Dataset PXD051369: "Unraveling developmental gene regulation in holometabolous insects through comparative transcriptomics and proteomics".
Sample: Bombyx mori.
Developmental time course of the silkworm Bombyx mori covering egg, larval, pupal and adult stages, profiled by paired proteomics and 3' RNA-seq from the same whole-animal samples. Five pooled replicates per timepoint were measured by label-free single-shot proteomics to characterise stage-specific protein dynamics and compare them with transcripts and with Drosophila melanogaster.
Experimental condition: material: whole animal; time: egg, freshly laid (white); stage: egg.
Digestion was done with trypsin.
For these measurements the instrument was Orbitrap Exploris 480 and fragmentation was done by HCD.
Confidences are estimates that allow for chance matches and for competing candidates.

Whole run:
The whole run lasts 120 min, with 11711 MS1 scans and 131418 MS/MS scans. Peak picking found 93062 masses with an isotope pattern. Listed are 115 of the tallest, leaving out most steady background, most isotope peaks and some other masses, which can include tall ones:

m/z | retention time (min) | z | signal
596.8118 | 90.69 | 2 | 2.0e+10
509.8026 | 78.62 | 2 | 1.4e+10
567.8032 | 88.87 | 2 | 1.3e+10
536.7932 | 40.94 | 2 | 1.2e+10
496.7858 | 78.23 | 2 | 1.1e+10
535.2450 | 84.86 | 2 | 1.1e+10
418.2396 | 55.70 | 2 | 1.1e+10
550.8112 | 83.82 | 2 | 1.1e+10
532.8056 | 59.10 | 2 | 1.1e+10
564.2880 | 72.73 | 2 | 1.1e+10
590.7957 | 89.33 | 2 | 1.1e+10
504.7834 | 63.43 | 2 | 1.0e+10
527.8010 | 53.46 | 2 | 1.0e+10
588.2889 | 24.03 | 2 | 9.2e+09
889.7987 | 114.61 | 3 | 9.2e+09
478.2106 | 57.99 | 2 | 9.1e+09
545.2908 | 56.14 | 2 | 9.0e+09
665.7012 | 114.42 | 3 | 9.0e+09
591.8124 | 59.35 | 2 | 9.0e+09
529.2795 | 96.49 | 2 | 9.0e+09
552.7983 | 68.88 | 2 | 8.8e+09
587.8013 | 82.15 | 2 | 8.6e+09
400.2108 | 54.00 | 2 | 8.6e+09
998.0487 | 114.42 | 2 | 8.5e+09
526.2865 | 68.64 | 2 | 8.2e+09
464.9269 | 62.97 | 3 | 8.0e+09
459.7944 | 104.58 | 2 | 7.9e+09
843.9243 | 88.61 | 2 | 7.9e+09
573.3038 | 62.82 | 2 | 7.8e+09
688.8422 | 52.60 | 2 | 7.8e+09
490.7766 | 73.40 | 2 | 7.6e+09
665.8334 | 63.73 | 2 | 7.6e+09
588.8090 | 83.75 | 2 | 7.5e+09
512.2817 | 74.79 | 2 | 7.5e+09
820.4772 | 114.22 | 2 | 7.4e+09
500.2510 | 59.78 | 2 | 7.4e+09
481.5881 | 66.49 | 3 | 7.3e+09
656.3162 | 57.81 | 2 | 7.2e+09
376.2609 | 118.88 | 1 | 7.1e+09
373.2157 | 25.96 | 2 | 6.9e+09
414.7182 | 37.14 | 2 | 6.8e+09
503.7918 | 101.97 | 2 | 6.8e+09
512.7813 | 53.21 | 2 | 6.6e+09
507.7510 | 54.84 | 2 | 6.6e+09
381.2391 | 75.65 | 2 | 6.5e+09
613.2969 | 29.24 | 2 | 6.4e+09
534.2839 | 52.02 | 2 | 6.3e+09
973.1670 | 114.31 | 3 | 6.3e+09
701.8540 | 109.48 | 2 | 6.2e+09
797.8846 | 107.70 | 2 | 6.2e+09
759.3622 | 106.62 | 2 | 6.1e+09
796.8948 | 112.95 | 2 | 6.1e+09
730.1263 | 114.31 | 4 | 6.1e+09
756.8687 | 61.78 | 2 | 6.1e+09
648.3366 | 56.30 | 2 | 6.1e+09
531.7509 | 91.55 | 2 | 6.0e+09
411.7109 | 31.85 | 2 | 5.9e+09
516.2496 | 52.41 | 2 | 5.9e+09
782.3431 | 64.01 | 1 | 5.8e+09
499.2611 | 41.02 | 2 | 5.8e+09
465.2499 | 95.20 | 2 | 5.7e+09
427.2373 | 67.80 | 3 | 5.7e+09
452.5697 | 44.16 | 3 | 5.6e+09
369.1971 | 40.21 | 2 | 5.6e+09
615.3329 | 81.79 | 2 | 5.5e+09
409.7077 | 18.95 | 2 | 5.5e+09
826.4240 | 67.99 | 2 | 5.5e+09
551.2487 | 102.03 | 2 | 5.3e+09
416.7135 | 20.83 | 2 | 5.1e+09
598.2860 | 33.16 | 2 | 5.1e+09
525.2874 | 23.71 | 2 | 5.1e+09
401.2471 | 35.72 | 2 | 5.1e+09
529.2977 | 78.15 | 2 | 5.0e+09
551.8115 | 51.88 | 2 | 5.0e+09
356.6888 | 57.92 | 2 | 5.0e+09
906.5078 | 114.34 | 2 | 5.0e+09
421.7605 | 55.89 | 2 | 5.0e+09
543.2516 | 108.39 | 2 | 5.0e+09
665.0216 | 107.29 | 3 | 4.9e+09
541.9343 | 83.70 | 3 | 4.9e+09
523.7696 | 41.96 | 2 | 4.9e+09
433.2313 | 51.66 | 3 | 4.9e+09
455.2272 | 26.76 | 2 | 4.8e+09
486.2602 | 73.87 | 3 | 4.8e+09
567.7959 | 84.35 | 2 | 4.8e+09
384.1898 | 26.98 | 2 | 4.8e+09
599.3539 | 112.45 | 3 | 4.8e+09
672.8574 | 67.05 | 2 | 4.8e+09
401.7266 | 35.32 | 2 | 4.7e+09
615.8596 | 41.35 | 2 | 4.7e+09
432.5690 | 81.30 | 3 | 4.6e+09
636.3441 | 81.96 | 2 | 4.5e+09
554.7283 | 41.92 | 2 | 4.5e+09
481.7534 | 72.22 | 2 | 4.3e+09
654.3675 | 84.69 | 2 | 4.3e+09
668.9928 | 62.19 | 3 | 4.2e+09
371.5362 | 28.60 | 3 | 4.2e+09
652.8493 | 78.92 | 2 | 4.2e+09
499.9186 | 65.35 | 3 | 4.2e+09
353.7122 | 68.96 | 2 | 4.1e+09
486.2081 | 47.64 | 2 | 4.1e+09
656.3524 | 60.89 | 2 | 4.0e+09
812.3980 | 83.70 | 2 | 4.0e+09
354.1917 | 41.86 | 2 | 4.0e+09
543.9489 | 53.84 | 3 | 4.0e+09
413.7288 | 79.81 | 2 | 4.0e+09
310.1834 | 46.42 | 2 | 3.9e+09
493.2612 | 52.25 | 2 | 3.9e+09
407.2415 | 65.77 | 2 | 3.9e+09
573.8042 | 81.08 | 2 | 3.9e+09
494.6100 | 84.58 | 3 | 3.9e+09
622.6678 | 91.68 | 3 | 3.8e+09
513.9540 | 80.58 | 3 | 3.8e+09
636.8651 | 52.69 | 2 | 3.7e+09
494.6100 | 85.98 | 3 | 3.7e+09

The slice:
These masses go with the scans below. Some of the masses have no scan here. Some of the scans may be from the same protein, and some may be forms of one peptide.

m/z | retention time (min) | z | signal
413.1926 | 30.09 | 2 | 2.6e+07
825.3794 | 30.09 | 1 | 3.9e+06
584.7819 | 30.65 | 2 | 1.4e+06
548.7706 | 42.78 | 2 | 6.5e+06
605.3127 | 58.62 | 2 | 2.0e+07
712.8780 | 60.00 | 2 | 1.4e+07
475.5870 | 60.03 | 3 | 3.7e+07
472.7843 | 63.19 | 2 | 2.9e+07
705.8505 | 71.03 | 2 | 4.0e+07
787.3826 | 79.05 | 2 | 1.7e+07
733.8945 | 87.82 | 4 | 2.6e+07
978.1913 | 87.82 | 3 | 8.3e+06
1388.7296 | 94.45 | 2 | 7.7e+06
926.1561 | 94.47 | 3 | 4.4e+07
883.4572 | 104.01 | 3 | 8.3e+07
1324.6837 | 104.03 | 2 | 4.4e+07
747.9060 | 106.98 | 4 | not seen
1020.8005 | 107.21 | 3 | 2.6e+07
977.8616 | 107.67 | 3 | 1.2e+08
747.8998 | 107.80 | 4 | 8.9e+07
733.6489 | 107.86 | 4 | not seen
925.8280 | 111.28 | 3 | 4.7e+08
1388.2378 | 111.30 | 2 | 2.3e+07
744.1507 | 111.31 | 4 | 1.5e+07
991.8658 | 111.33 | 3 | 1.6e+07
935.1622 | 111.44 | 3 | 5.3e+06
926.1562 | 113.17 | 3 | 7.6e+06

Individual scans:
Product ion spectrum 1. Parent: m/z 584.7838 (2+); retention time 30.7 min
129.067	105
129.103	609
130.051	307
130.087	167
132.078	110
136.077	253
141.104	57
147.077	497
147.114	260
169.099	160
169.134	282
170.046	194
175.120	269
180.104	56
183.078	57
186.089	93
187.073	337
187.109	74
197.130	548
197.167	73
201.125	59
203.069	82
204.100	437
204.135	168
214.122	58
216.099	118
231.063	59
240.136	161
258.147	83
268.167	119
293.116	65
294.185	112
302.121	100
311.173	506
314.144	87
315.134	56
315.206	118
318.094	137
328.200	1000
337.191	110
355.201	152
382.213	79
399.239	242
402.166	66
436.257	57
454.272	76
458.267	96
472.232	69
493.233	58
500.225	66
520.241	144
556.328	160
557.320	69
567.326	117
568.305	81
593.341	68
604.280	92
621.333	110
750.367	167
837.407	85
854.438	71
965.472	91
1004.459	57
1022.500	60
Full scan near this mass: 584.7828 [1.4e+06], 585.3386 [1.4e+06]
Proposed peptides: {"KSLEYESQGQ": "99%"}
Source protein: Low molecular mass lipoprotein PBMHP-12 (P09335)
Fragment ions:
y1-H2O+: 129.067
y1-NH3+: 130.051
imm Y: 136.077
y1+: 147.077
y2-H2O+: 186.089
y2-NH3+: 187.073
y2+: 204.100
b5++: 311.173
y3-NH3+: 315.134
y4-NH3+: 402.166
b4+: 458.267
int. SLEY: 493.233
b5+: 621.333
b6+: 750.367
b7+: 837.407
b8+: 965.472
b9-H2O+: 1004.459
b9+: 1022.500

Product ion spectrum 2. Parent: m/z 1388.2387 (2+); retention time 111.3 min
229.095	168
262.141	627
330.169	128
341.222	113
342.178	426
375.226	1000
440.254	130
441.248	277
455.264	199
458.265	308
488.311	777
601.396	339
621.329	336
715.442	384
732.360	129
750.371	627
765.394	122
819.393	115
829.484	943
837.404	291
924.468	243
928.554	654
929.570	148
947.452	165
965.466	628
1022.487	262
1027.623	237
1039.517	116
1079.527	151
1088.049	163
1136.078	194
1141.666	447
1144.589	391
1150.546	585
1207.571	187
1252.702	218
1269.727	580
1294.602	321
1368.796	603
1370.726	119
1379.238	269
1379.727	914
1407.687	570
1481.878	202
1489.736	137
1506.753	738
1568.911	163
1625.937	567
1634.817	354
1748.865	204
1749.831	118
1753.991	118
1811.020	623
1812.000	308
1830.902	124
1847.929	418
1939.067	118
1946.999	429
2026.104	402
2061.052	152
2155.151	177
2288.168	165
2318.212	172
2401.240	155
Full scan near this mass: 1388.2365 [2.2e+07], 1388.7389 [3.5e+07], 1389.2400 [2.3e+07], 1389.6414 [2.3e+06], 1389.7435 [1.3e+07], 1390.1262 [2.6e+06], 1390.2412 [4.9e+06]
Against scan 1, this peptide measures about 1606.91 Da heavier. Recurring here: that scan's b4+, b5+, b6+, b7+, b8+ and b9+. Shifted by that mass: scan 1's y1+ to 1753.991 (y16+ here), y2+ to 1811.020 (y17+ here).
Proposed peptides: {"KSLEYESQGQGSIVQNVVNNLIIDK": "99%"}
Source protein: Low molecular mass lipoprotein PBMHP-12 (P09335)
Fragment ions:
int. NN: 229.095
y2+: 262.141
int. SLE: 330.169
int. IVQ: 341.222
int. VQN: 342.178
y3+: 375.226
b4-H2O+: 440.254
int. VQNV: 441.248
int. IVQN: 455.264
b4+: 458.265
y4+: 488.311
y5+: 601.396
b5+: 621.329
y6+: 715.442
b6-H2O+: 732.360
b6+: 750.371
b7-H2O+: 819.393
y7+: 829.484
b7+: 837.404
b17++: 924.468
y8+: 928.554
b8-H2O+: 947.452
b8+: 965.466
b9+: 1022.487
y9+: 1027.623
b20-NH3++: 1079.527
b20++: 1088.049
b21-NH3++: 1136.078
y10+: 1141.666
b21++: 1144.589
b10+: 1150.546
b11+: 1207.571
y11-NH3+: 1252.702
y11+: 1269.727
b12+: 1294.602
y12+: 1368.796
precursor-H2O++: 1379.238
precursor-NH3++: 1379.727
b13+: 1407.687
y13+: 1481.878
b14-NH3+: 1489.736
b14+: 1506.753
y14+: 1568.911
y15+: 1625.937
b15+: 1634.817
b16+: 1748.865
y16+: 1753.991
y17+: 1811.020
b17-NH3+: 1830.902
b17+: 1847.929
y18+: 1939.067
b18+: 1946.999
y19+: 2026.104
b19+: 2061.052
y20+: 2155.151
b21+: 2288.168
y21+: 2318.212
b22+: 2401.240

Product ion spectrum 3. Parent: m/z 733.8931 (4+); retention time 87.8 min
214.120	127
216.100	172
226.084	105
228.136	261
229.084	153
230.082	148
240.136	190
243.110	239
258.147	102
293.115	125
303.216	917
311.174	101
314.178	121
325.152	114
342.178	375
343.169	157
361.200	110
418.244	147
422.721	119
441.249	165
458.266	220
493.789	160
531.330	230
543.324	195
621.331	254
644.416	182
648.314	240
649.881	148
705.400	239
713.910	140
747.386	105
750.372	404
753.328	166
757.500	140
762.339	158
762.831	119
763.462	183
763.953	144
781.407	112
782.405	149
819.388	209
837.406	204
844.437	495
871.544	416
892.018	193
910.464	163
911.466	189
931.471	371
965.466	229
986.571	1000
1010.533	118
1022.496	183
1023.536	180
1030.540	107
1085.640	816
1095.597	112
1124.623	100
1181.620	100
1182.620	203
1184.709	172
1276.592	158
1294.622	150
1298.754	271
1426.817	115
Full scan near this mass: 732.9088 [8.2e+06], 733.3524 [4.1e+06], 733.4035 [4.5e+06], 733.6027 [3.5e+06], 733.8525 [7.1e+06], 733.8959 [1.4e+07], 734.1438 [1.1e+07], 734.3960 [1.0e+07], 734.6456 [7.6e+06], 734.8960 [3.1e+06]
Against scan 2, this peptide measures about 157.08 Da heavier. Shared peaks include that scan's b4+, b5+, b6+, b7+, b8+ and b9+. Shifted by that mass: that scan's y7+ to 986.571 (y8+ here), y8+ to 1085.640 (y9+ here), y9+ to 1184.709 (y10+ here), y10+ to 1298.754 (y11+ here), y11+ to 1426.817 (y12+ here).
Proposed peptides: {"KSLEYESQGQGSIVQNVVN[+0.9840]NLIIDKR": "95%"}
Source protein: Low molecular mass lipoprotein PBMHP-12 (P09335)
Fragment ions:
int. NV: 214.120
int. SQ: 216.100
int. VQ: 228.136
int. GSI-H2O: 240.136
int. QN: 243.110
int. GSI: 258.147
int. EY: 293.115
y2+: 303.216
int. VQN: 342.178
y3+: 418.244
int. VQNV: 441.249
b4+: 458.266
y8++: 493.789
y4+: 531.330
y9++: 543.324
b5+: 621.331
y5+: 644.416
y11++: 649.881
y12-NH3++: 705.400
y12++: 713.910
b6+: 750.372
y6+: 757.500
b7-H2O+: 819.388
b7+: 837.406
y7+: 871.544
y16++: 892.018
b8+: 965.466
y8+: 986.571
b9+: 1022.496
y9+: 1085.640
y10+: 1184.709
b12-H2O+: 1276.592
y11+: 1298.754
y12+: 1426.817

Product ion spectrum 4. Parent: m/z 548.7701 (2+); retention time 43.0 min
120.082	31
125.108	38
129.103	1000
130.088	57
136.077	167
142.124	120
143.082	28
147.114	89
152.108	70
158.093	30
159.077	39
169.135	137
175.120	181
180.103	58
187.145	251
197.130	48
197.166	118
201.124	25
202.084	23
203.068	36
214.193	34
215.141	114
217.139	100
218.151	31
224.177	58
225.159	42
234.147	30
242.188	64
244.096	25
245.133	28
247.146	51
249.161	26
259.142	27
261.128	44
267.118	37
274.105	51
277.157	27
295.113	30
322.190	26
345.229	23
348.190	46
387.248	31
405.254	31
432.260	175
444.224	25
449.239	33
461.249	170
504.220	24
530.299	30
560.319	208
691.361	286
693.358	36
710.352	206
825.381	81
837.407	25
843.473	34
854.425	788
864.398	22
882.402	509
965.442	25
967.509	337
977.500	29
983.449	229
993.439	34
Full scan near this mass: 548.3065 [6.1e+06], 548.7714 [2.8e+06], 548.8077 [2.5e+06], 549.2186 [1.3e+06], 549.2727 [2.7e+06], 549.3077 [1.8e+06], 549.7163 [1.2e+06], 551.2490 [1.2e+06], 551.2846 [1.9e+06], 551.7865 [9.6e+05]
Proposed peptides: {"LTGDYDSAVR": "99%"}
Source protein: Low molecular mass lipoprotein PBMHP-12 (P09335) (or a close relative)
Fragment ions:
imm Y: 136.077
y1-NH3+: 158.093
y1+: 175.120
a2+: 187.145
b2-H2O+: 197.130
b2+: 215.141
int. TGD: 274.105
y3+: 345.229
y4+: 432.260
y6+: 710.352
y7+: 825.381
y8-H2O+: 864.398
y8+: 882.402
y9-H2O+: 965.442
y9+: 983.449

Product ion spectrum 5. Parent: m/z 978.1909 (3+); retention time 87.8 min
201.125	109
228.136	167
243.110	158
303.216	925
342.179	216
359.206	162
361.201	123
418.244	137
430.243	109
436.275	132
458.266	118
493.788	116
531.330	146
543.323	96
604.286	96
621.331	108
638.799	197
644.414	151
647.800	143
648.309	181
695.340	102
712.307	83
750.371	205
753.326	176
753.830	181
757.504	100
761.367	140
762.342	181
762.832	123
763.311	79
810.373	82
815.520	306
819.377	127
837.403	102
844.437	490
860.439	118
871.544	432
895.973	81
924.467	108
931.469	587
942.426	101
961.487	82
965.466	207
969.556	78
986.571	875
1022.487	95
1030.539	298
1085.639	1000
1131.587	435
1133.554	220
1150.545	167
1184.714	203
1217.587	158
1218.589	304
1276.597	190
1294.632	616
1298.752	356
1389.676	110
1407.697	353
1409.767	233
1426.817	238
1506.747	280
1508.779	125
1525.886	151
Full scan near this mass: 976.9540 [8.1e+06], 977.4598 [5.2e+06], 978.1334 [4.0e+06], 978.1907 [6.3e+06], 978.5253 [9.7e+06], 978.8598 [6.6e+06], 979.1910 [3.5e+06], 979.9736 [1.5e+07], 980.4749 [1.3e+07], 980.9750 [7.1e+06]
Same neutral mass as scan 3, in a different charge state and at about the same time. Recurring here: scan 3's y7+, y8+, y8++, y9+, y9++, y10+, y11+ and y12+.
Proposed peptides: {"KSLEYESQGQGSIVQNVVN[+0.9840]NLIIDKR": "98%"}
Source protein: Low molecular mass lipoprotein PBMHP-12 (P09335)
Fragment ions:
int. SL: 201.125
int. VQ: 228.136
int. QN: 243.110
y2+: 303.216
int. VQN: 342.179
y3+: 418.244
y7++: 436.275
b4+: 458.266
y8++: 493.788
y4+: 531.330
y9++: 543.323
b11++: 604.286
b5+: 621.331
b12-H2O++: 638.799
y5+: 644.414
b12++: 647.800
b13-H2O++: 695.340
b6+: 750.371
y6+: 757.504
b7+: 837.403
y7+: 871.544
b17++: 924.467
b8+: 965.466
y8+: 986.571
b9+: 1022.487
y9+: 1085.639
b10+: 1150.545
y10+: 1184.714
b12-H2O+: 1276.597
y11+: 1298.752
b13-H2O+: 1389.676
b13+: 1407.697
y12+: 1426.817
b14+: 1506.747
y13+: 1525.886

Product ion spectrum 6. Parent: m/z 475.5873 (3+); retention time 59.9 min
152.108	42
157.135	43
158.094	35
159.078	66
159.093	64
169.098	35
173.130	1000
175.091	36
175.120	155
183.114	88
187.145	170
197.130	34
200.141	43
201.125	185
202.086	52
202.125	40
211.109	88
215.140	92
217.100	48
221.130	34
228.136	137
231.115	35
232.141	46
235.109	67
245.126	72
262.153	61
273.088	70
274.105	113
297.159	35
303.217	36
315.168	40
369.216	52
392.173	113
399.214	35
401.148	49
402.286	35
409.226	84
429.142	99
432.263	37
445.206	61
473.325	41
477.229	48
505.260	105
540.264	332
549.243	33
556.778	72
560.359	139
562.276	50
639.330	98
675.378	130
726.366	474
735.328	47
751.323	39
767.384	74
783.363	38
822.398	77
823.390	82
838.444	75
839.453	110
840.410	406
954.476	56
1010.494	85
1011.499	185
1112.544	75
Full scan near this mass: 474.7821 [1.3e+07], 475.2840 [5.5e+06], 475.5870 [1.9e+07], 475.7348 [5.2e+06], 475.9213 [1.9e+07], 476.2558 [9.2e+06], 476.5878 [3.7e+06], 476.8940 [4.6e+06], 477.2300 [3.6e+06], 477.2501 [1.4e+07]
Proposed peptides: {"SILTGDYDSAVRK": "99%"}
Source protein: Low molecular mass lipoprotein PBMHP-12 (P09335)
Fragment ions:
y2++: 152.108
a2+: 173.130
b2-H2O+: 183.114
b2+: 201.125
int. TGD: 274.105
y2+: 303.217
y3+: 402.286
y4+: 473.325
y8++: 477.229
y5+: 560.359
y6+: 675.378
y7+: 838.444
y9+: 1010.494

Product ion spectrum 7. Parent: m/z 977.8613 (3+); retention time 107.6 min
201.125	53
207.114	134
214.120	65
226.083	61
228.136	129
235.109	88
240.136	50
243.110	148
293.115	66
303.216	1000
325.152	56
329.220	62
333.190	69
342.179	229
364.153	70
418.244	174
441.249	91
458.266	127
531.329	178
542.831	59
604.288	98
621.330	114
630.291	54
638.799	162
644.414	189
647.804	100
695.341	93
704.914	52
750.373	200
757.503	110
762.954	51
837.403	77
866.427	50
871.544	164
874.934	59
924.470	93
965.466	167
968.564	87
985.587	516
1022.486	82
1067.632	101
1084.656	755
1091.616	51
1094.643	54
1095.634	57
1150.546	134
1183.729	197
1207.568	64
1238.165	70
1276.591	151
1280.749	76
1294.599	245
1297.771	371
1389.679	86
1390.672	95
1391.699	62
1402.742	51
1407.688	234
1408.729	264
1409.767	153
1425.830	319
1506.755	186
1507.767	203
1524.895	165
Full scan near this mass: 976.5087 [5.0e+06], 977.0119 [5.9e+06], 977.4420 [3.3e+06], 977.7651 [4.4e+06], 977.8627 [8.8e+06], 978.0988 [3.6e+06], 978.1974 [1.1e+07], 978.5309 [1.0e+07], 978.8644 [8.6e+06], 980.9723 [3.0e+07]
Against scan 3, the neutral mass is about 0.98 Da lighter. Shared peaks include that scan's b8+, b9+, y2+, y3+, y4+, y5+, y6+ and y7+. Moved by the same mass, divided by the ion's charge: that scan's y8+ to 985.587, y9+ to 1084.656, y9++ to 542.831, y10+ to 1183.729, y11+ to 1297.771.
Proposed peptides: {"KSLEYESQGQGSIVQNVVNNLIIDKR": "99%"}
Source protein: Low molecular mass lipoprotein PBMHP-12 (P09335)
Fragment ions:
int. SL: 201.125
int. NV: 214.120
int. VQ: 228.136
int. QN: 243.110
int. EY: 293.115
y2+: 303.216
b3+: 329.220
int. VQN: 342.179
y3+: 418.244
int. VQNV: 441.249
b4+: 458.266
y4+: 531.329
y9++: 542.831
b11++: 604.288
b5+: 621.330
b12-H2O++: 638.799
y5+: 644.414
b12++: 647.804
b13-H2O++: 695.341
b6+: 750.373
y6+: 757.503
y13++: 762.954
b7+: 837.403
b16-NH3++: 866.427
y7+: 871.544
b16++: 874.934
b17++: 924.470
b8+: 965.466
y8-NH3+: 968.564
y8+: 985.587
b9+: 1022.486
y9-NH3+: 1067.632
y9+: 1084.656
y20++: 1091.616
b10+: 1150.546
y10+: 1183.729
b11+: 1207.568
b12-H2O+: 1276.591
y11-NH3+: 1280.749
b12+: 1294.599
y11+: 1297.771
b13-H2O+: 1389.679
b13-NH3+: 1390.672
b13+: 1407.688
y12+: 1425.830
b14+: 1506.755
b14+ 13C: 1507.767
y13+: 1524.895

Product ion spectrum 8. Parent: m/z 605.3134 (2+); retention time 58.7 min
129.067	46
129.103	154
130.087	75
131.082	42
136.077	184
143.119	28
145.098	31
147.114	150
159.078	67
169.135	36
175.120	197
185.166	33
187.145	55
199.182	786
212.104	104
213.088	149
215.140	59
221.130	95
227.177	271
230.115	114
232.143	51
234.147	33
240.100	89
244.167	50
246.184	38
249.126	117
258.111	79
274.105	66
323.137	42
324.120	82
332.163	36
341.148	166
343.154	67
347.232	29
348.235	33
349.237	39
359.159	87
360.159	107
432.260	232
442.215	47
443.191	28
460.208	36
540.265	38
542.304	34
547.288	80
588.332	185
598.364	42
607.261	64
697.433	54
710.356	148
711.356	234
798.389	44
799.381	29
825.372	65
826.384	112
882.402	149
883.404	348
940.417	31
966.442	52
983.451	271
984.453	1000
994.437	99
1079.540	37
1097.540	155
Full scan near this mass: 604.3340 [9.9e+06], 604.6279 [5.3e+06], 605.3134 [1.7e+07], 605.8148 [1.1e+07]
Compared with scan 4, this peptide measures about 113.09 Da heavier. Shared peaks include scan 4's y1+, y4+, y6+, y7+, y8+ and y9+.
Proposed peptides: {"ILTGDYDSAVR": "99%"}
Source protein: Low molecular mass lipoprotein PBMHP-12 (P09335) (or a close relative)
Fragment ions:
imm Y: 136.077
y1+: 175.120
a2+: 199.182
b2+: 227.177
int. TGD: 274.105
y4+: 432.260
y5+: 547.288
y6+: 710.356
y7+: 825.372
y8+: 882.402
y9+: 983.451

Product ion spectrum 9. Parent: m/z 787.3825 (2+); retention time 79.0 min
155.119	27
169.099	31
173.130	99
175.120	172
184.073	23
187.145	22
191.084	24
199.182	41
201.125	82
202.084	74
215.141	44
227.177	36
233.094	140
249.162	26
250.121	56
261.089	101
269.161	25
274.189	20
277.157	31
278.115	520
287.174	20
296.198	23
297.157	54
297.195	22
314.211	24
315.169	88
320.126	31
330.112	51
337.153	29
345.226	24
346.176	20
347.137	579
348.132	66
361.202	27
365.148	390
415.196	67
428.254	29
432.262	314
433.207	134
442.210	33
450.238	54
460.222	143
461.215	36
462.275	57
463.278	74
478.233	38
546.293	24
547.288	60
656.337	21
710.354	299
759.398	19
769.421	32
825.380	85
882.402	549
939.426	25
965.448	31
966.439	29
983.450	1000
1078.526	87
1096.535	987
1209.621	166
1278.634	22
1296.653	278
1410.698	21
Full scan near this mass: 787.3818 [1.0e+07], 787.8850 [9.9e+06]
Relative to scan 8, this peptide measures about 364.14 Da heavier. Shared peaks include scan 8's y1+, y4+, y5+, y6+, y7+, y8+ and y9+.
Proposed peptides: {"YNSILTGDYDSAVR": "99%"}
Source protein: Low molecular mass lipoprotein PBMHP-12 (P09335) (or a close relative)
Fragment ions:
int. SI-CO: 173.130
y1+: 175.120
int. NS-H2O: 184.073
int. LT-CO: 187.145
int. IL-CO: 199.182
int. SI: 201.125
int. NS: 202.084
int. LT: 215.141
int. IL: 227.177
a2+: 250.121
b2-NH3+: 261.089
y2+: 274.189
b2+: 278.115
int. SIL-H2O: 296.198
int. NSI-H2O: 297.157
int. SIL: 314.211
int. NSI: 315.169
a3+: 337.153
y3+: 345.226
b3-H2O+: 347.137
b3+: 365.148
int. NSIL: 428.254
y4+: 432.262
a4+: 450.238
b4-H2O+: 460.222
b4+: 478.233
y5+: 547.288
y6+: 710.354
y7+: 825.380
y8+: 882.402
y9-H2O+: 965.448
y9+: 983.450
y10-H2O+: 1078.526
y10+: 1096.535
y11+: 1209.621
y12-H2O+: 1278.634
y12+: 1296.653
y13+: 1410.698

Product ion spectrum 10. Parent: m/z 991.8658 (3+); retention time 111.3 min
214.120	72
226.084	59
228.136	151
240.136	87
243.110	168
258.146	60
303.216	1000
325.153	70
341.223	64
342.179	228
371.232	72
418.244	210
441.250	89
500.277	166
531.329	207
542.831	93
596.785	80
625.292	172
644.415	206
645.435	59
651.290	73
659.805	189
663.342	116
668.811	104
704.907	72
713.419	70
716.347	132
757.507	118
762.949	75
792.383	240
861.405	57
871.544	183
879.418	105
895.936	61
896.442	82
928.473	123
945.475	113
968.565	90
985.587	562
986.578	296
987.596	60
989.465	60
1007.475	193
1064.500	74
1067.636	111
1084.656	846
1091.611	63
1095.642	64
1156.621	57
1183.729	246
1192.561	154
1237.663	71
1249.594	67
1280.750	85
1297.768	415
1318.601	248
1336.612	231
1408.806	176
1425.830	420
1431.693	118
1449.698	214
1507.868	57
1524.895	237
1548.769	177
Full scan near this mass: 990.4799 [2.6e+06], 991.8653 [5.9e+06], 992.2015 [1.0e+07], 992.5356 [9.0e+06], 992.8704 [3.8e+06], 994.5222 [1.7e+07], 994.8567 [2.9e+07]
Compared with scan 7, the neutral mass is about 42.01 Da heavier. Recurring here: that scan's y9+, y9++, y10+, y11+, y12+, y13+, y13++ and y20++. Shifted by that mass: that scan's b3+ to 371.232, b4+ to 500.277, b5+ to 663.342, b6+ to 792.383, b7+ to 879.418.
Proposed peptides: {"[+42.0106]-KSLEYESQGQGSIVQNVVNNLIIDKR": "90%"}
Source protein: Low molecular mass lipoprotein PBMHP-12 (P09335)
Fragment ions:
int. NV: 214.120
int. VQ: 228.136
b2-H2O+: 240.136
int. QN: 243.110
b2+: 258.146
y2+: 303.216
int. IVQ: 341.223
int. VQN: 342.179
b3+: 371.232
y3+: 418.244
int. VQNV: 441.250
b4+: 500.277
y4+: 531.329
y9++: 542.831
b10++: 596.785
b11++: 625.292
y5+: 644.415
b12-H2O++: 659.805
b5+: 663.342
b12++: 668.811
y12-NH3++: 704.907
y12++: 713.419
b13-H2O++: 716.347
y6+: 757.507
y13++: 762.949
b6+: 792.383
b7-H2O+: 861.405
y7+: 871.544
b7+: 879.418
b16++: 895.936
b16++ 13C: 896.442
b17++: 945.475
y8-NH3+: 968.565
y8+: 985.587
b8-H2O+: 989.465
b8+: 1007.475
b9+: 1064.500
y9-NH3+: 1067.636
y9+: 1084.656
y20++: 1091.611
y10+: 1183.729
b10+: 1192.561
y22++: 1237.663
y11-NH3+: 1280.750
y11+: 1297.768
b12-H2O+: 1318.601
b12+: 1336.612
y12-NH3+: 1408.806
y12+: 1425.830
b13-H2O+: 1431.693
b13+: 1449.698
y13-NH3+: 1507.868
y13+: 1524.895
b14+: 1548.769

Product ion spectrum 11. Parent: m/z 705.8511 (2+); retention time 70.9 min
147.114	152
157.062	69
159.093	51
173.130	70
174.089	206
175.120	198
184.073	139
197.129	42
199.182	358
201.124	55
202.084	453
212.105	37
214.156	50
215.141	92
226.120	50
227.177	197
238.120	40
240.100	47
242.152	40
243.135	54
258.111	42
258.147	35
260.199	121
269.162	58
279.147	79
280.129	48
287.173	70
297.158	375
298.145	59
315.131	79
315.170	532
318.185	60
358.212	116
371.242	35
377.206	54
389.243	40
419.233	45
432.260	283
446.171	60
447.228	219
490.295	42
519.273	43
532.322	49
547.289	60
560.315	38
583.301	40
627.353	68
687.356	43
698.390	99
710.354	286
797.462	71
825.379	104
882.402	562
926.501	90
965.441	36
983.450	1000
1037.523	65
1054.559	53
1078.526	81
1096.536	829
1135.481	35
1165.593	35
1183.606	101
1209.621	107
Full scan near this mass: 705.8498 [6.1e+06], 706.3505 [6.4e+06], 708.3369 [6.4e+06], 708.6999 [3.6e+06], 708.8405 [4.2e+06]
Compared with scan 9, the neutral mass is about 163.06 Da lighter. The peaks in common include that scan's y4+, y5+, y6+, y7+, y8+, y9+, y10+ and y11+. Shifted by that mass: scan 9's b3+ to 202.084 (b2+ here), b4+ to 315.170 (b3+ here).
Proposed peptides: {"NSILTGDYDSAVR": "99%"}
Source protein: Low molecular mass lipoprotein PBMHP-12 (P09335) (or a close relative)
Fragment ions:
int. SI-CO: 173.130
a2+: 174.089
y1+: 175.120
b2-H2O+: 184.073
int. LT-H2O: 197.129
int. IL-CO: 199.182
int. SI: 201.124
b2+: 202.084
int. LT: 215.141
int. IL: 227.177
int. SAV: 258.147
a3+: 287.173
b3-H2O+: 297.158
b3-NH3+: 298.145
b3+: 315.170
y4+: 432.260
y5+: 547.289
y6+: 710.354
y7+: 825.379
y8+: 882.402
y9-H2O+: 965.441
y9+: 983.450
y10-H2O+: 1078.526
y10+: 1096.536
y11+: 1209.621

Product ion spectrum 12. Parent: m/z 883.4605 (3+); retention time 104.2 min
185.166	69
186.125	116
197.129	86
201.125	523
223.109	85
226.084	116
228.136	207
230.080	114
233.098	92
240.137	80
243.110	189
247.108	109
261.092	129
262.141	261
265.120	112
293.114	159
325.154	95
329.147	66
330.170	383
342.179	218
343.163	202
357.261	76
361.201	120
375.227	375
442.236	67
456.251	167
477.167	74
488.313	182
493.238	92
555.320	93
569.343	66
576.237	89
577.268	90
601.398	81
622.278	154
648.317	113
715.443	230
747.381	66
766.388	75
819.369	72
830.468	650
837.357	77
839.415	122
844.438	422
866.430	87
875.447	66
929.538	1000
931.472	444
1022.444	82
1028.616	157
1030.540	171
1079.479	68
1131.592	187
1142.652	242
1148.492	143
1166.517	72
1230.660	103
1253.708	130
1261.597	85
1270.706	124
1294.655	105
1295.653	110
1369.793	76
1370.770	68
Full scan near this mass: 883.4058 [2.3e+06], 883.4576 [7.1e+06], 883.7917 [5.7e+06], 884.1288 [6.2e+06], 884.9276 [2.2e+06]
Relative to scan 2, the neutral mass is about 127.10 Da lighter. Recurring here: that scan's y2+, y3+, y4+, y5+ and y6+.
Proposed peptides: {"SLEYESQGQGSIVQNVVN[+0.9840]NLIIDK": "95%"}
Source protein: Low molecular mass lipoprotein PBMHP-12 (P09335)
Fragment ions:
b2+: 201.125
int. VQ: 228.136
int. N[+0.9840]N: 230.080
int. QN: 243.110
y2+: 262.141
int. EY-CO: 265.120
int. EY: 293.114
int. VN[+0.9840]N: 329.147
b3+: 330.170
int. VQN: 342.179
int. N[+0.9840]NL: 343.163
y3+: 375.227
int. VN[+0.9840]NL: 442.236
int. N[+0.9840]NLI: 456.251
y4+: 488.313
b4+: 493.238
y5+: 601.398
b5+: 622.278
y6+: 715.443
b7-H2O+: 819.369
y7+: 830.468
b7+: 837.357
y8+: 929.538
b9+: 1022.444
y9+: 1028.616
b10+: 1079.479
y10+: 1142.652
b11-H2O+: 1148.492
b11+: 1166.517
b12-H2O+: 1261.597
y11+: 1270.706
y12+: 1369.793

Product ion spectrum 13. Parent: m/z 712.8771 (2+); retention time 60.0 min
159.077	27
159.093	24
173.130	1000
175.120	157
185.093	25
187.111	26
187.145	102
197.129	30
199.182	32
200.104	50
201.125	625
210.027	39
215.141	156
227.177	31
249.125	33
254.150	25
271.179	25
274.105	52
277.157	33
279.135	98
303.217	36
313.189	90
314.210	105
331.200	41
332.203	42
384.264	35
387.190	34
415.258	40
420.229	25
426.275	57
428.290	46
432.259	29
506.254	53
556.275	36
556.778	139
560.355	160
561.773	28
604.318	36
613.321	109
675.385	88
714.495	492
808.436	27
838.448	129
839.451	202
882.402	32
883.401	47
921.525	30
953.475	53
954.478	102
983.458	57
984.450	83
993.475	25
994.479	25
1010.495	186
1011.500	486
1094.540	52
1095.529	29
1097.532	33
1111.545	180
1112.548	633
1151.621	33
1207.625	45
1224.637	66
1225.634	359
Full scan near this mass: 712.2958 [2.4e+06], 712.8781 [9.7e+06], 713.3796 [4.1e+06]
The same neutral mass as scan 6, in a different charge state and at about the same time. Recurring here: that scan's b2+, y2+, y5+, y6+, y7+ and y9+.
Proposed peptides: {"SILTGDYDSAVRK": "99%"}
Source protein: Low molecular mass lipoprotein PBMHP-12 (P09335)
Fragment ions:
a2+: 173.130
b2+: 201.125
int. TGD: 274.105
y2+: 303.217
b3+: 314.210
int. LTGD: 387.190
b4+: 415.258
y10++: 556.275
y5+: 560.355
y6+: 675.385
y7+: 838.448
y8+: 953.475
y9-NH3+: 993.475
y9-NH3+ 13C: 994.479
y9+: 1010.495
y10+: 1111.545
y11+: 1224.637

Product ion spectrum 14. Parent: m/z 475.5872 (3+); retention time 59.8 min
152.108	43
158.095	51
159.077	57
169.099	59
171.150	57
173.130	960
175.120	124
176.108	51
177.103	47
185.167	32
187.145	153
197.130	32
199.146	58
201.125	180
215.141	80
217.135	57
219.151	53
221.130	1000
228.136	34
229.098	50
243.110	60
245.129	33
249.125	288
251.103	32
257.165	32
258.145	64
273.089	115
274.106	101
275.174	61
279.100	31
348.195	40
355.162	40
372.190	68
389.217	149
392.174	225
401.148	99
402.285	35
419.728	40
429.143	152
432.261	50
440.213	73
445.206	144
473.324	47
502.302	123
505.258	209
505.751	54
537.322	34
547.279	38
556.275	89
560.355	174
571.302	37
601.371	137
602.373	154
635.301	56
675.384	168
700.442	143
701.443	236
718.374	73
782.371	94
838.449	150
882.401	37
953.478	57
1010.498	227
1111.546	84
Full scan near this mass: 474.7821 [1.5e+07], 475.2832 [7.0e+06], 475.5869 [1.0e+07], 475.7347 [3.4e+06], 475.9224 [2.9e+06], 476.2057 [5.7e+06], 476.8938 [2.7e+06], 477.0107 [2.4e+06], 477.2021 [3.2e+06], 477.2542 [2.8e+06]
The same neutral mass as scan 13, at another charge and at about the same time. Shared peaks include that scan's b2+, y5+, y6+, y7+, y8+, y9+, y10+ and y10++.
Proposed peptides: {"SILTGDYDSAVRK": "99%"}
Source protein: Low molecular mass lipoprotein PBMHP-12 (P09335)
Fragment ions:
a2+: 173.130
b2+: 201.125
int. SAV: 258.145
int. TGD: 274.106
y3+: 402.285
y7++: 419.728
y4+: 473.324
y9++: 505.751
y10++: 556.275
y5+: 560.355
y6+: 675.384
y7+: 838.449
y8+: 953.478
y9+: 1010.498
y10+: 1111.546

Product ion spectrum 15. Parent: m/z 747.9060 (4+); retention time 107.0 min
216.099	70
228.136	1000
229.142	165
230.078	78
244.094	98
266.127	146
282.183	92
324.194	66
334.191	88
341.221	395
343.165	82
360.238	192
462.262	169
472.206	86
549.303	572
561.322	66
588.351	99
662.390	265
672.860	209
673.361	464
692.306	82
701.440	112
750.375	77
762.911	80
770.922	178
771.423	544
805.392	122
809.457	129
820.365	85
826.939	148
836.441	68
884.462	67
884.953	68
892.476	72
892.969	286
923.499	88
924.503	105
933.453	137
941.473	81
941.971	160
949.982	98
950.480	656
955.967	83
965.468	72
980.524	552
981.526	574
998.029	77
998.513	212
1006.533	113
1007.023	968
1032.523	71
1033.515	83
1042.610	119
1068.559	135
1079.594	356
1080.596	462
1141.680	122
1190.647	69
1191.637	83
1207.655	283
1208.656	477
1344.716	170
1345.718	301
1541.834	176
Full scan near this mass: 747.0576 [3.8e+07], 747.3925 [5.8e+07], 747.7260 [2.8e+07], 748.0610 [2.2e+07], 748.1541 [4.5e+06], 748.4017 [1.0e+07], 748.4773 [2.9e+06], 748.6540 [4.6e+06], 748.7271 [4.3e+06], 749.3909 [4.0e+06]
Proposed peptides: {"KSLEYESQGQGSIVQNVVNNLIIDK[+57.0215]R": "40%", "none of these": "60%"}
Source protein: Low molecular mass lipoprotein PBMHP-12 (P09335), if the peptide is right
Fragment ions:
y2+: 360.238
y4+: 588.351
y5+: 701.440
b6+: 750.375
b8+: 965.468
y8+: 1042.610
y9+: 1141.680

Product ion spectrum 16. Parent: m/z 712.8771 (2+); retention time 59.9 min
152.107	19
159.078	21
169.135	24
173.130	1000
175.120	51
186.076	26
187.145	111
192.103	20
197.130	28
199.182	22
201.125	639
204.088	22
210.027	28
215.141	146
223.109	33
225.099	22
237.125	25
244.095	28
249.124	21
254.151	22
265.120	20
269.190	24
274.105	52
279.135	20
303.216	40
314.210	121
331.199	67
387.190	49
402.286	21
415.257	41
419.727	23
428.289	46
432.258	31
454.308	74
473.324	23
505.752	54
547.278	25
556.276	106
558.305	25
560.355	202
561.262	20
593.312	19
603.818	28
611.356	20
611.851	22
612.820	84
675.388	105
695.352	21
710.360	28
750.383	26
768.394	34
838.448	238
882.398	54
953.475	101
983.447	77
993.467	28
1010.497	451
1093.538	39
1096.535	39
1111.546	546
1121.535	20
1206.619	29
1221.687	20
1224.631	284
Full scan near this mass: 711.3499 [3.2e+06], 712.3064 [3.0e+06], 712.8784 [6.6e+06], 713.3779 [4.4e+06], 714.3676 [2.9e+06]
Same precursor as scan 13 and at about the same time. Shared peaks include that scan's y5+, y6+, y7+, y8+, y9+, y10+, y10++ and y11+.
Proposed peptides: {"SILTGDYDSAVRK": "99%"}
Source protein: Low molecular mass lipoprotein PBMHP-12 (P09335)
Fragment ions:
int. TG: 159.078
a2+: 173.130
int. LT-CO: 187.145
int. LT-H2O: 197.130
b2+: 201.125
int. LT: 215.141
int. TGD: 274.105
y2+: 303.216
b3+: 314.210
int. LTGD: 387.190
y3+: 402.286
b4+: 415.257
y7++: 419.727
y4+: 473.324
y9++: 505.752
y10++: 556.276
y5+: 560.355
y11-H2O++: 603.818
y11++: 612.820
y6+: 675.388
y7+: 838.448
y8+: 953.475
y9-NH3+: 993.467
y9+: 1010.497
y10-H2O+: 1093.538
y10+: 1111.546
y11-H2O+: 1206.619
y11+: 1224.631

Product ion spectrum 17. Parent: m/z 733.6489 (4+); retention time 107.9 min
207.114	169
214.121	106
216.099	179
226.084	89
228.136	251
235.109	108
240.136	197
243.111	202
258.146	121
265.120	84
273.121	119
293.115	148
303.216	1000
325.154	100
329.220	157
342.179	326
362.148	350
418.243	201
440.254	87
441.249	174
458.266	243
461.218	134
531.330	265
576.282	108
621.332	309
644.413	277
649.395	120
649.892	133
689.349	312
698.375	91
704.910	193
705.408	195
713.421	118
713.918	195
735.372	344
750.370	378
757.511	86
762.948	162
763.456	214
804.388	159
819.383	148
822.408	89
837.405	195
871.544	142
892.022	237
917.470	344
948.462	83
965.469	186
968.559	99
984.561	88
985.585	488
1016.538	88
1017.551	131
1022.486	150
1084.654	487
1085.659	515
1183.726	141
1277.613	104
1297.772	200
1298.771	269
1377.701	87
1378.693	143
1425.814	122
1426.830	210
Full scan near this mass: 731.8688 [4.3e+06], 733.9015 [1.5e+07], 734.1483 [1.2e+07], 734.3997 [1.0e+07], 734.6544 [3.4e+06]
The same neutral mass as scan 7, in a different charge state and at about the same time. The peaks in common include that scan's y5+, y7+, y8+, y9+, y10+, y11+, y12+ and y13++.
Proposed peptides: {"KSLEYESQGQGSIVQNVVNNLIIDKR": "99%"}
Source protein: Low molecular mass lipoprotein PBMHP-12 (P09335)
Fragment ions:
int. NV: 214.121
int. SQ: 216.099
int. VQ: 228.136
int. GSI-H2O: 240.136
int. QN: 243.111
int. GSI: 258.146
int. EY-CO: 265.120
int. SQG: 273.121
int. EY: 293.115
y2+: 303.216
b3+: 329.220
int. VQN: 342.179
y3+: 418.243
b4-H2O+: 440.254
int. VQNV: 441.249
b4+: 458.266
y4+: 531.330
b5+: 621.332
y5+: 644.413
y11++: 649.395
y11++ 13C: 649.892
y12-NH3++: 704.910
y12-NH3++ 13C: 705.408
y12++: 713.421
y12++ 13C: 713.918
b6+: 750.370
y13++: 762.948
y13++ 13C: 763.456
b7+: 837.405
y7+: 871.544
b8+: 965.469
y8-NH3+: 968.559
y8+: 985.585
b9+: 1022.486
y9+: 1084.654
y9+ 13C: 1085.659
y10+: 1183.726
y11+: 1297.772
y11+ 13C: 1298.771
y12+: 1425.814
y12+ 13C: 1426.830

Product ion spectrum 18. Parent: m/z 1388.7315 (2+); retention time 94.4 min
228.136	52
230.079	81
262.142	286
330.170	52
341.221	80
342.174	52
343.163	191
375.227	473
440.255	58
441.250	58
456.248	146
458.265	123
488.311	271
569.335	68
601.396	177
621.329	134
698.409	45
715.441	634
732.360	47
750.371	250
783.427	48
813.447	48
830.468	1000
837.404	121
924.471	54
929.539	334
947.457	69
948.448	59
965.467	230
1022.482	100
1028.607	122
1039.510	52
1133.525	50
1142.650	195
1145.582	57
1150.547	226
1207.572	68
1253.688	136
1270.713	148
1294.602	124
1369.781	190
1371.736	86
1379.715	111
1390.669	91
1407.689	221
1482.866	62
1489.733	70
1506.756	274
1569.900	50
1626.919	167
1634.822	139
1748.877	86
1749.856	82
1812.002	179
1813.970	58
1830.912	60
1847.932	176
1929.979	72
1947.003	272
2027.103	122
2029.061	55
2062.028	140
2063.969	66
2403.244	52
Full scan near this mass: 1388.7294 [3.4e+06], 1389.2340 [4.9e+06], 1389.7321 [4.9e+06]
Against scan 2, the neutral mass is about 0.99 Da heavier. The peaks in common include scan 2's b17+, b17++, b18+, y2+, y3+, y4+, y5+ and y6+. Moved by the same mass: scan 2's b19+ to 2062.028, y7+ to 830.468, y8+ to 929.539, y9+ to 1028.607, y10+ to 1142.650.
Proposed peptides: {"KSLEYESQGQGSIVQNVVN[+0.9840]NLIIDK": "98%"}
Source protein: Low molecular mass lipoprotein PBMHP-12 (P09335)
Fragment ions:
int. VQ: 228.136
int. N[+0.9840]N: 230.079
y2+: 262.142
int. SLE: 330.170
int. IVQ: 341.221
int. N[+0.9840]NL: 343.163
y3+: 375.227
b4-H2O+: 440.255
int. VQNV: 441.250
int. N[+0.9840]NLI: 456.248
b4+: 458.265
y4+: 488.311
y5+: 601.396
b5+: 621.329
y6-NH3+: 698.409
y6+: 715.441
b6-H2O+: 732.360
b6+: 750.371
y7-NH3+: 813.447
y7+: 830.468
b7+: 837.404
b17++: 924.471
y8+: 929.539
b8-H2O+: 947.457
b8-NH3+: 948.448
b8+: 965.467
b9+: 1022.482
y9+: 1028.607
b10-NH3+: 1133.525
y10+: 1142.650
b10+: 1150.547
b11+: 1207.572
y11-NH3+: 1253.688
y11+: 1270.713
b12+: 1294.602
y12+: 1369.781
b13-NH3+: 1390.669
b13+: 1407.689
y13+: 1482.866
b14-NH3+: 1489.733
b14+: 1506.756
y14+: 1569.900
y15+: 1626.919
b15+: 1634.822
y17+: 1812.002
b17-NH3+: 1830.912
b17+: 1847.932
b18-NH3+: 1929.979
b18+: 1947.003
y19+: 2027.103
b19+: 2062.028

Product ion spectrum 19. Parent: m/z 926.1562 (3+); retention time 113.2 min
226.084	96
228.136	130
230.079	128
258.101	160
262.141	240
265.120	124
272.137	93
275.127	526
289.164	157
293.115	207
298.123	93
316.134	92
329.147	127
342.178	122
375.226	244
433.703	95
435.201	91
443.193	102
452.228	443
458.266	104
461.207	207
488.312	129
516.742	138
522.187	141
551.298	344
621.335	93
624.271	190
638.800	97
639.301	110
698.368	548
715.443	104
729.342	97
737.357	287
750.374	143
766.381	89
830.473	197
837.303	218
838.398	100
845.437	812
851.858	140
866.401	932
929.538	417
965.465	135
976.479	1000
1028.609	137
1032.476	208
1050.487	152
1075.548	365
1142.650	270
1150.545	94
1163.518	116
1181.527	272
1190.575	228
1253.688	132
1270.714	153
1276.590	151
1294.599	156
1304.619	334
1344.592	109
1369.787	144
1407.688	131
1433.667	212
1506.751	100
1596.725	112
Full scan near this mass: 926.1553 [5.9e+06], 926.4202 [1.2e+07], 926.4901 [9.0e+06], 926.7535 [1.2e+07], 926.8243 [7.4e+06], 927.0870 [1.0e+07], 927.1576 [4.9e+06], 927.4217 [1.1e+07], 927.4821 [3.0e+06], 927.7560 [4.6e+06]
The same neutral mass as scan 18, in a different charge state, but 19 min later. Shared peaks include that scan's y4+, y6+, y7+, y8+, y9+, y10+, y11+ and y12+.
Proposed peptides: {"KSLEYESQGQGSIVQNVVN[+0.9840]NLIIDK": "95%"}
Source protein: Low molecular mass lipoprotein PBMHP-12 (P09335)
Fragment ions:
y2+: 262.141
int. VN[+0.9840]N: 329.147
int. VQN: 342.178
y3+: 375.226
b4+: 458.266
y4+: 488.312
b5+: 621.335
b12-H2O++: 638.800
b12-H2O++ 13C: 639.301
y6+: 715.443
b6+: 750.374
y7+: 830.473
y8+: 929.538
b8+: 965.465
y9+: 1028.609
y10+: 1142.650
b10+: 1150.545
y11-NH3+: 1253.688
y11+: 1270.714
b12-H2O+: 1276.590
b12+: 1294.599
y12+: 1369.787
b13+: 1407.688
b14+: 1506.751

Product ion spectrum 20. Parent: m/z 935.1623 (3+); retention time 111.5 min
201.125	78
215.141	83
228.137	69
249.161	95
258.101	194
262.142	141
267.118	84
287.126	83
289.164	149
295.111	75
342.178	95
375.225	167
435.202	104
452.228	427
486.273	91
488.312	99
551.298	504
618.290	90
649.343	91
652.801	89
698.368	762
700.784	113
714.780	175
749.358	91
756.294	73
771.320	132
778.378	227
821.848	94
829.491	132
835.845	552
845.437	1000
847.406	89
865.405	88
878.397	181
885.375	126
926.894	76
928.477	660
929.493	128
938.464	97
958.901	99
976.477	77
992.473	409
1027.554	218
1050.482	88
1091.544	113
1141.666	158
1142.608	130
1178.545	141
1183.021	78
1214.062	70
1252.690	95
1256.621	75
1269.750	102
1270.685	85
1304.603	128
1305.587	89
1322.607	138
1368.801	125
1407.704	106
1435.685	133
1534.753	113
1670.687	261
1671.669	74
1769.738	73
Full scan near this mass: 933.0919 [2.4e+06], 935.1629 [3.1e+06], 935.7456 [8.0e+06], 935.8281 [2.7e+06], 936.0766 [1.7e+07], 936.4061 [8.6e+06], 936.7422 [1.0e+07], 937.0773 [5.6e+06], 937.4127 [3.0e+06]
Proposed peptides: {"KS[+27.9949]LEYESQGQGSIVQNVVNNLIIDK": "45%", "[+27.9949]-KSLEYESQGQGSIVQNVVNNLIIDK": "25%", "KSLEYES[+27.9949]QGQGSIVQNVVNNLIIDK": "10%", "K[+27.9949]SLEYESQGQGSIVQNVVNNLIIDK": "5%", "none of these": "15%"}
The site of the modification is ambiguous.
Source protein: Low molecular mass lipoprotein PBMHP-12 (P09335)
Fragment ions (top candidate):
y2+: 262.142
y3+: 375.225
y4+: 488.312
b11++: 618.290
b12-H2O++: 652.801
b6+: 778.378
y7+: 829.491
b7+: 865.405
precursor-NH3+++: 929.493
b17++: 938.464
b9+: 1050.482
y10+: 1141.666
b10+: 1178.545
y11-NH3+: 1252.690
b12-H2O+: 1304.603
b12-NH3+: 1305.587
b12+: 1322.607
y12+: 1368.801
b13+: 1435.685
b14+: 1534.753

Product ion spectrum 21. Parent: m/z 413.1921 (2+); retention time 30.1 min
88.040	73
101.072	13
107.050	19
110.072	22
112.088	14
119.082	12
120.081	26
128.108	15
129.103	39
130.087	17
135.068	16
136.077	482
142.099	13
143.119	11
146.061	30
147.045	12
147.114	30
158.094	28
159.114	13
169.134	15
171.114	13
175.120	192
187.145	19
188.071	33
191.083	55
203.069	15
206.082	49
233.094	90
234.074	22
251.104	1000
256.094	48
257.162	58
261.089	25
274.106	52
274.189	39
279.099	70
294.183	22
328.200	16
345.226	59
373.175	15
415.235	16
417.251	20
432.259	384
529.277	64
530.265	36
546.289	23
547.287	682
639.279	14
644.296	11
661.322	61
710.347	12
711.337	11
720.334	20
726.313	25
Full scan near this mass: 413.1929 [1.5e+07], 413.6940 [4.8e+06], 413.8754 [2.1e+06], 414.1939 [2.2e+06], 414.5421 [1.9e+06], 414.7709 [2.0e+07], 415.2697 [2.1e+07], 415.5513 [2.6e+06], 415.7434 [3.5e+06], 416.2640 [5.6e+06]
Against scan 4, this peptide measures about 271.16 Da lighter. Recurring here: that scan's y1+, y3+, y4+ and y6+.
Proposed peptides: {"DYDSAVR": "99%"}
Source protein: Low molecular mass lipoprotein PBMHP-12 (P09335) (or a close relative)
Fragment ions:
a1+: 88.040
imm R-NH3: 112.088
imm Y: 136.077
int. AV-CO: 143.119
y1-NH3+: 158.094
int. AV: 171.114
y1+: 175.120
int. DS: 203.069
a2+: 251.104
int. DSA-H2O: 256.094
y2-NH3+: 257.162
b2-H2O+: 261.089
int. DSA: 274.106
y2+: 274.189
b2+: 279.099
y3-NH3+: 328.200
y3+: 345.226
int. DSAV: 373.175
y4-NH3+: 415.235
y4+: 432.259
y5-H2O+: 529.277
y5-NH3+: 530.265
y5+: 547.287
y6+: 710.347

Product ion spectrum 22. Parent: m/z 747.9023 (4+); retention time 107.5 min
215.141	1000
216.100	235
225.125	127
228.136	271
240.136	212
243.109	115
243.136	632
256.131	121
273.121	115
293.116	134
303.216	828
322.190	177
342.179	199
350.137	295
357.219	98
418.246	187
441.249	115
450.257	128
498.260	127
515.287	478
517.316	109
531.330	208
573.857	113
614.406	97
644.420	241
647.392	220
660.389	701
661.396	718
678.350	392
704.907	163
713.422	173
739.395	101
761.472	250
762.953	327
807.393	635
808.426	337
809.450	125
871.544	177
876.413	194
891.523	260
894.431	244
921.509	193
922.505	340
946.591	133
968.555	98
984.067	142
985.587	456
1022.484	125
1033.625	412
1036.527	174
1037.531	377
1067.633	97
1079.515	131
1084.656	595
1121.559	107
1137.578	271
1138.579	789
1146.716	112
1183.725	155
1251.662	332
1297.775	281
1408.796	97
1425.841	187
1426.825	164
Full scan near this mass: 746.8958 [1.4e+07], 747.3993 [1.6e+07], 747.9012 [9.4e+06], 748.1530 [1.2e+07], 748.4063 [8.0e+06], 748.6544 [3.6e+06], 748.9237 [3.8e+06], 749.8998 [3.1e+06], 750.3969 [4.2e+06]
Proposed peptides: {"[+57.0215]-KSLEYESQGQGSIVQNVVNNLIIDKR": "40%", "K[+57.0215]SLEYESQGQGSIVQNVVNNLIIDKR": "30%", "none of these": "30%"}
The site of the modification is ambiguous.
Source protein: Low molecular mass lipoprotein PBMHP-12 (P09335), if the peptide is right
Fragment ions (top candidate):
int. LE-CO: 215.141
int. SQ: 216.100
int. LE-H2O: 225.125
int. VQ: 228.136
int. QN: 243.109
int. LE: 243.136
b2-NH3+: 256.131
int. SQG: 273.121
int. EY: 293.116
y2+: 303.216
int. VQN: 342.179
int. IDK: 357.219
y3+: 418.246
int. VQNV: 441.249
b4-NH3+: 498.260
b4+: 515.287
y4+: 531.330
y5+: 644.420
b5+: 678.350
y12-NH3++: 704.907
y12++: 713.422
y13++: 762.953
b6+: 807.393
y7+: 871.544
b7-H2O+: 876.413
y16++: 891.523
b7+: 894.431
y8-NH3+: 968.555
y18++: 984.067
y8+: 985.587
b8+: 1022.484
y9-NH3+: 1067.633
b9+: 1079.515
y9+: 1084.656
y10+: 1183.725
y11+: 1297.775
y12-NH3+: 1408.796
y12+: 1425.841

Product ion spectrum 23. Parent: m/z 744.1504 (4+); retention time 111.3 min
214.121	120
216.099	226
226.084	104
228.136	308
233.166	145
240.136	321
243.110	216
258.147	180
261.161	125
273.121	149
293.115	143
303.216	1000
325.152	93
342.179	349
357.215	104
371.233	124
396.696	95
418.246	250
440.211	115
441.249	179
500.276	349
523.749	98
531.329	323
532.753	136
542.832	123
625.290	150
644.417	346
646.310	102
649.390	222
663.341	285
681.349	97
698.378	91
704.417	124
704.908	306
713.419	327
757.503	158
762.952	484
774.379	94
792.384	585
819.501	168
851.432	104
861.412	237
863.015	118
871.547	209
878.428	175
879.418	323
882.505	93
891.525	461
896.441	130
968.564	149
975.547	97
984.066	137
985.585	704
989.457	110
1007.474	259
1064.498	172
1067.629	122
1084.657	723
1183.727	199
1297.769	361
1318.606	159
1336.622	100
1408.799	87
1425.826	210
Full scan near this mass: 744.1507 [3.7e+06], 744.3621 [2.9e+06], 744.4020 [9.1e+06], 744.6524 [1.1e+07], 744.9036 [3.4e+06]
The same neutral mass as scan 10, at another charge and at about the same time. Recurring here: scan 10's y8+, y9+, y9++, y10+, y11+, y12+, y12++ and y13++.
Proposed peptides: {"[+42.0106]-KSLEYESQGQGSIVQNVVNNLIIDKR": "90%"}
Source protein: Low molecular mass lipoprotein PBMHP-12 (P09335)
Fragment ions:
int. NV: 214.121
int. SQ: 216.099
int. VQ: 228.136
b2-H2O+: 240.136
int. QN: 243.110
b2+: 258.147
int. SQG: 273.121
int. EY: 293.115
y2+: 303.216
int. VQN: 342.179
int. IDK: 357.215
b3+: 371.233
b6++: 396.696
y3+: 418.246
b7++: 440.211
int. VQNV: 441.249
b4+: 500.276
b9-H2O++: 523.749
y4+: 531.329
b9++: 532.753
y9++: 542.832
b11++: 625.290
y5+: 644.417
b5-NH3+: 646.310
y11++: 649.390
b5+: 663.341
y12-H2O++: 704.417
y12-NH3++: 704.908
y12++: 713.419
y6+: 757.503
y13++: 762.952
b6-H2O+: 774.379
b6+: 792.384
y14++: 819.501
b7-H2O+: 861.412
y15++: 863.015
y7+: 871.547
b7+: 879.418
y16++: 891.525
y8-NH3+: 968.564
y18-NH3++: 975.547
y18++: 984.066
y8+: 985.585
b8-H2O+: 989.457
b8+: 1007.474
b9+: 1064.498
y9-NH3+: 1067.629
y9+: 1084.657
y10+: 1183.727
y11+: 1297.769
b12-H2O+: 1318.606
b12+: 1336.622
y12-NH3+: 1408.799
y12+: 1425.826

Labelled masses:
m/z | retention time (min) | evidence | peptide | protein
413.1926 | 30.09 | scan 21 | DYDSAVR | Low molecular mass lipoprotein PBMHP-12 (P09335) (or a close relative)
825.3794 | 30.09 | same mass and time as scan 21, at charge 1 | DYDSAVR | Low molecular mass lipoprotein PBMHP-12 (P09335) (or a close relative)
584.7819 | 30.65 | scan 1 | KSLEYESQGQ | Low molecular mass lipoprotein PBMHP-12 (P09335)
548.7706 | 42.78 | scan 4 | LTGDYDSAVR | Low molecular mass lipoprotein PBMHP-12 (P09335) (or a close relative)
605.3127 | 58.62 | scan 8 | ILTGDYDSAVR | Low molecular mass lipoprotein PBMHP-12 (P09335) (or a close relative)
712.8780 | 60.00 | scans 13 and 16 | SILTGDYDSAVRK | Low molecular mass lipoprotein PBMHP-12 (P09335)
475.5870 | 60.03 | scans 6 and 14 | SILTGDYDSAVRK | Low molecular mass lipoprotein PBMHP-12 (P09335)
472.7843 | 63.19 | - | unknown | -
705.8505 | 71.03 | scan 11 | NSILTGDYDSAVR | Low molecular mass lipoprotein PBMHP-12 (P09335) (or a close relative)
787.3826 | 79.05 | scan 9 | YNSILTGDYDSAVR | Low molecular mass lipoprotein PBMHP-12 (P09335) (or a close relative)
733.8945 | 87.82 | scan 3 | KSLEYESQGQGSIVQNVVN[+0.9840]NLIIDKR | Low molecular mass lipoprotein PBMHP-12 (P09335)
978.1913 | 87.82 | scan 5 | KSLEYESQGQGSIVQNVVN[+0.9840]NLIIDKR | Low molecular mass lipoprotein PBMHP-12 (P09335)
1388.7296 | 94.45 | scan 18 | KSLEYESQGQGSIVQNVVN[+0.9840]NLIIDK | Low molecular mass lipoprotein PBMHP-12 (P09335)
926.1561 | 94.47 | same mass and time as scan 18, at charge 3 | KSLEYESQGQGSIVQNVVN[+0.9840]NLIIDK | Low molecular mass lipoprotein PBMHP-12 (P09335)
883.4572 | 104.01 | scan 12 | SLEYESQGQGSIVQNVVN[+0.9840]NLIIDK | Low molecular mass lipoprotein PBMHP-12 (P09335)
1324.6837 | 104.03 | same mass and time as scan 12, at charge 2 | SLEYESQGQGSIVQNVVN[+0.9840]NLIIDK | Low molecular mass lipoprotein PBMHP-12 (P09335)
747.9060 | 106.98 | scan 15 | KSLEYESQGQGSIVQNVVNNLIIDK[+57.0215]R (only a guess) | Low molecular mass lipoprotein PBMHP-12 (P09335), if the peptide is right
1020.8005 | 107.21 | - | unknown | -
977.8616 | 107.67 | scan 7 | KSLEYESQGQGSIVQNVVNNLIIDKR | Low molecular mass lipoprotein PBMHP-12 (P09335)
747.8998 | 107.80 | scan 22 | [+57.0215]-KSLEYESQGQGSIVQNVVNNLIIDKR (only a guess) | Low molecular mass lipoprotein PBMHP-12 (P09335), if the peptide is right
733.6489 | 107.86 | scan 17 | KSLEYESQGQGSIVQNVVNNLIIDKR | Low molecular mass lipoprotein PBMHP-12 (P09335)
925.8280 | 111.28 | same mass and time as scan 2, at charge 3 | KSLEYESQGQGSIVQNVVNNLIIDK | Low molecular mass lipoprotein PBMHP-12 (P09335)
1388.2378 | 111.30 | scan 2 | KSLEYESQGQGSIVQNVVNNLIIDK | Low molecular mass lipoprotein PBMHP-12 (P09335)
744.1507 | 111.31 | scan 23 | [+42.0106]-KSLEYESQGQGSIVQNVVNNLIIDKR | Low molecular mass lipoprotein PBMHP-12 (P09335)
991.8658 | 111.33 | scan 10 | [+42.0106]-KSLEYESQGQGSIVQNVVNNLIIDKR | Low molecular mass lipoprotein PBMHP-12 (P09335)
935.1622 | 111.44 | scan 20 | KS[+27.9949]LEYESQGQGSIVQNVVNNLIIDK (site uncertain) | Low molecular mass lipoprotein PBMHP-12 (P09335)
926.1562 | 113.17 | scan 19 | KSLEYESQGQGSIVQNVVN[+0.9840]NLIIDK | Low molecular mass lipoprotein PBMHP-12 (P09335)

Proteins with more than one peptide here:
- Scans 1, 2, 3, 4, 5, 6, 7, 8, 9, 10, 11, 12, 13, 14, 16, 17, 18, 19, 20, 21 and 23: 10 peptides of Low molecular mass lipoprotein PBMHP-12 (P09335). These scans cover residues 38-77 of its 264 residues. 5 of the peptides could also come from a close relative. Scans 15 and 22 may belong here too.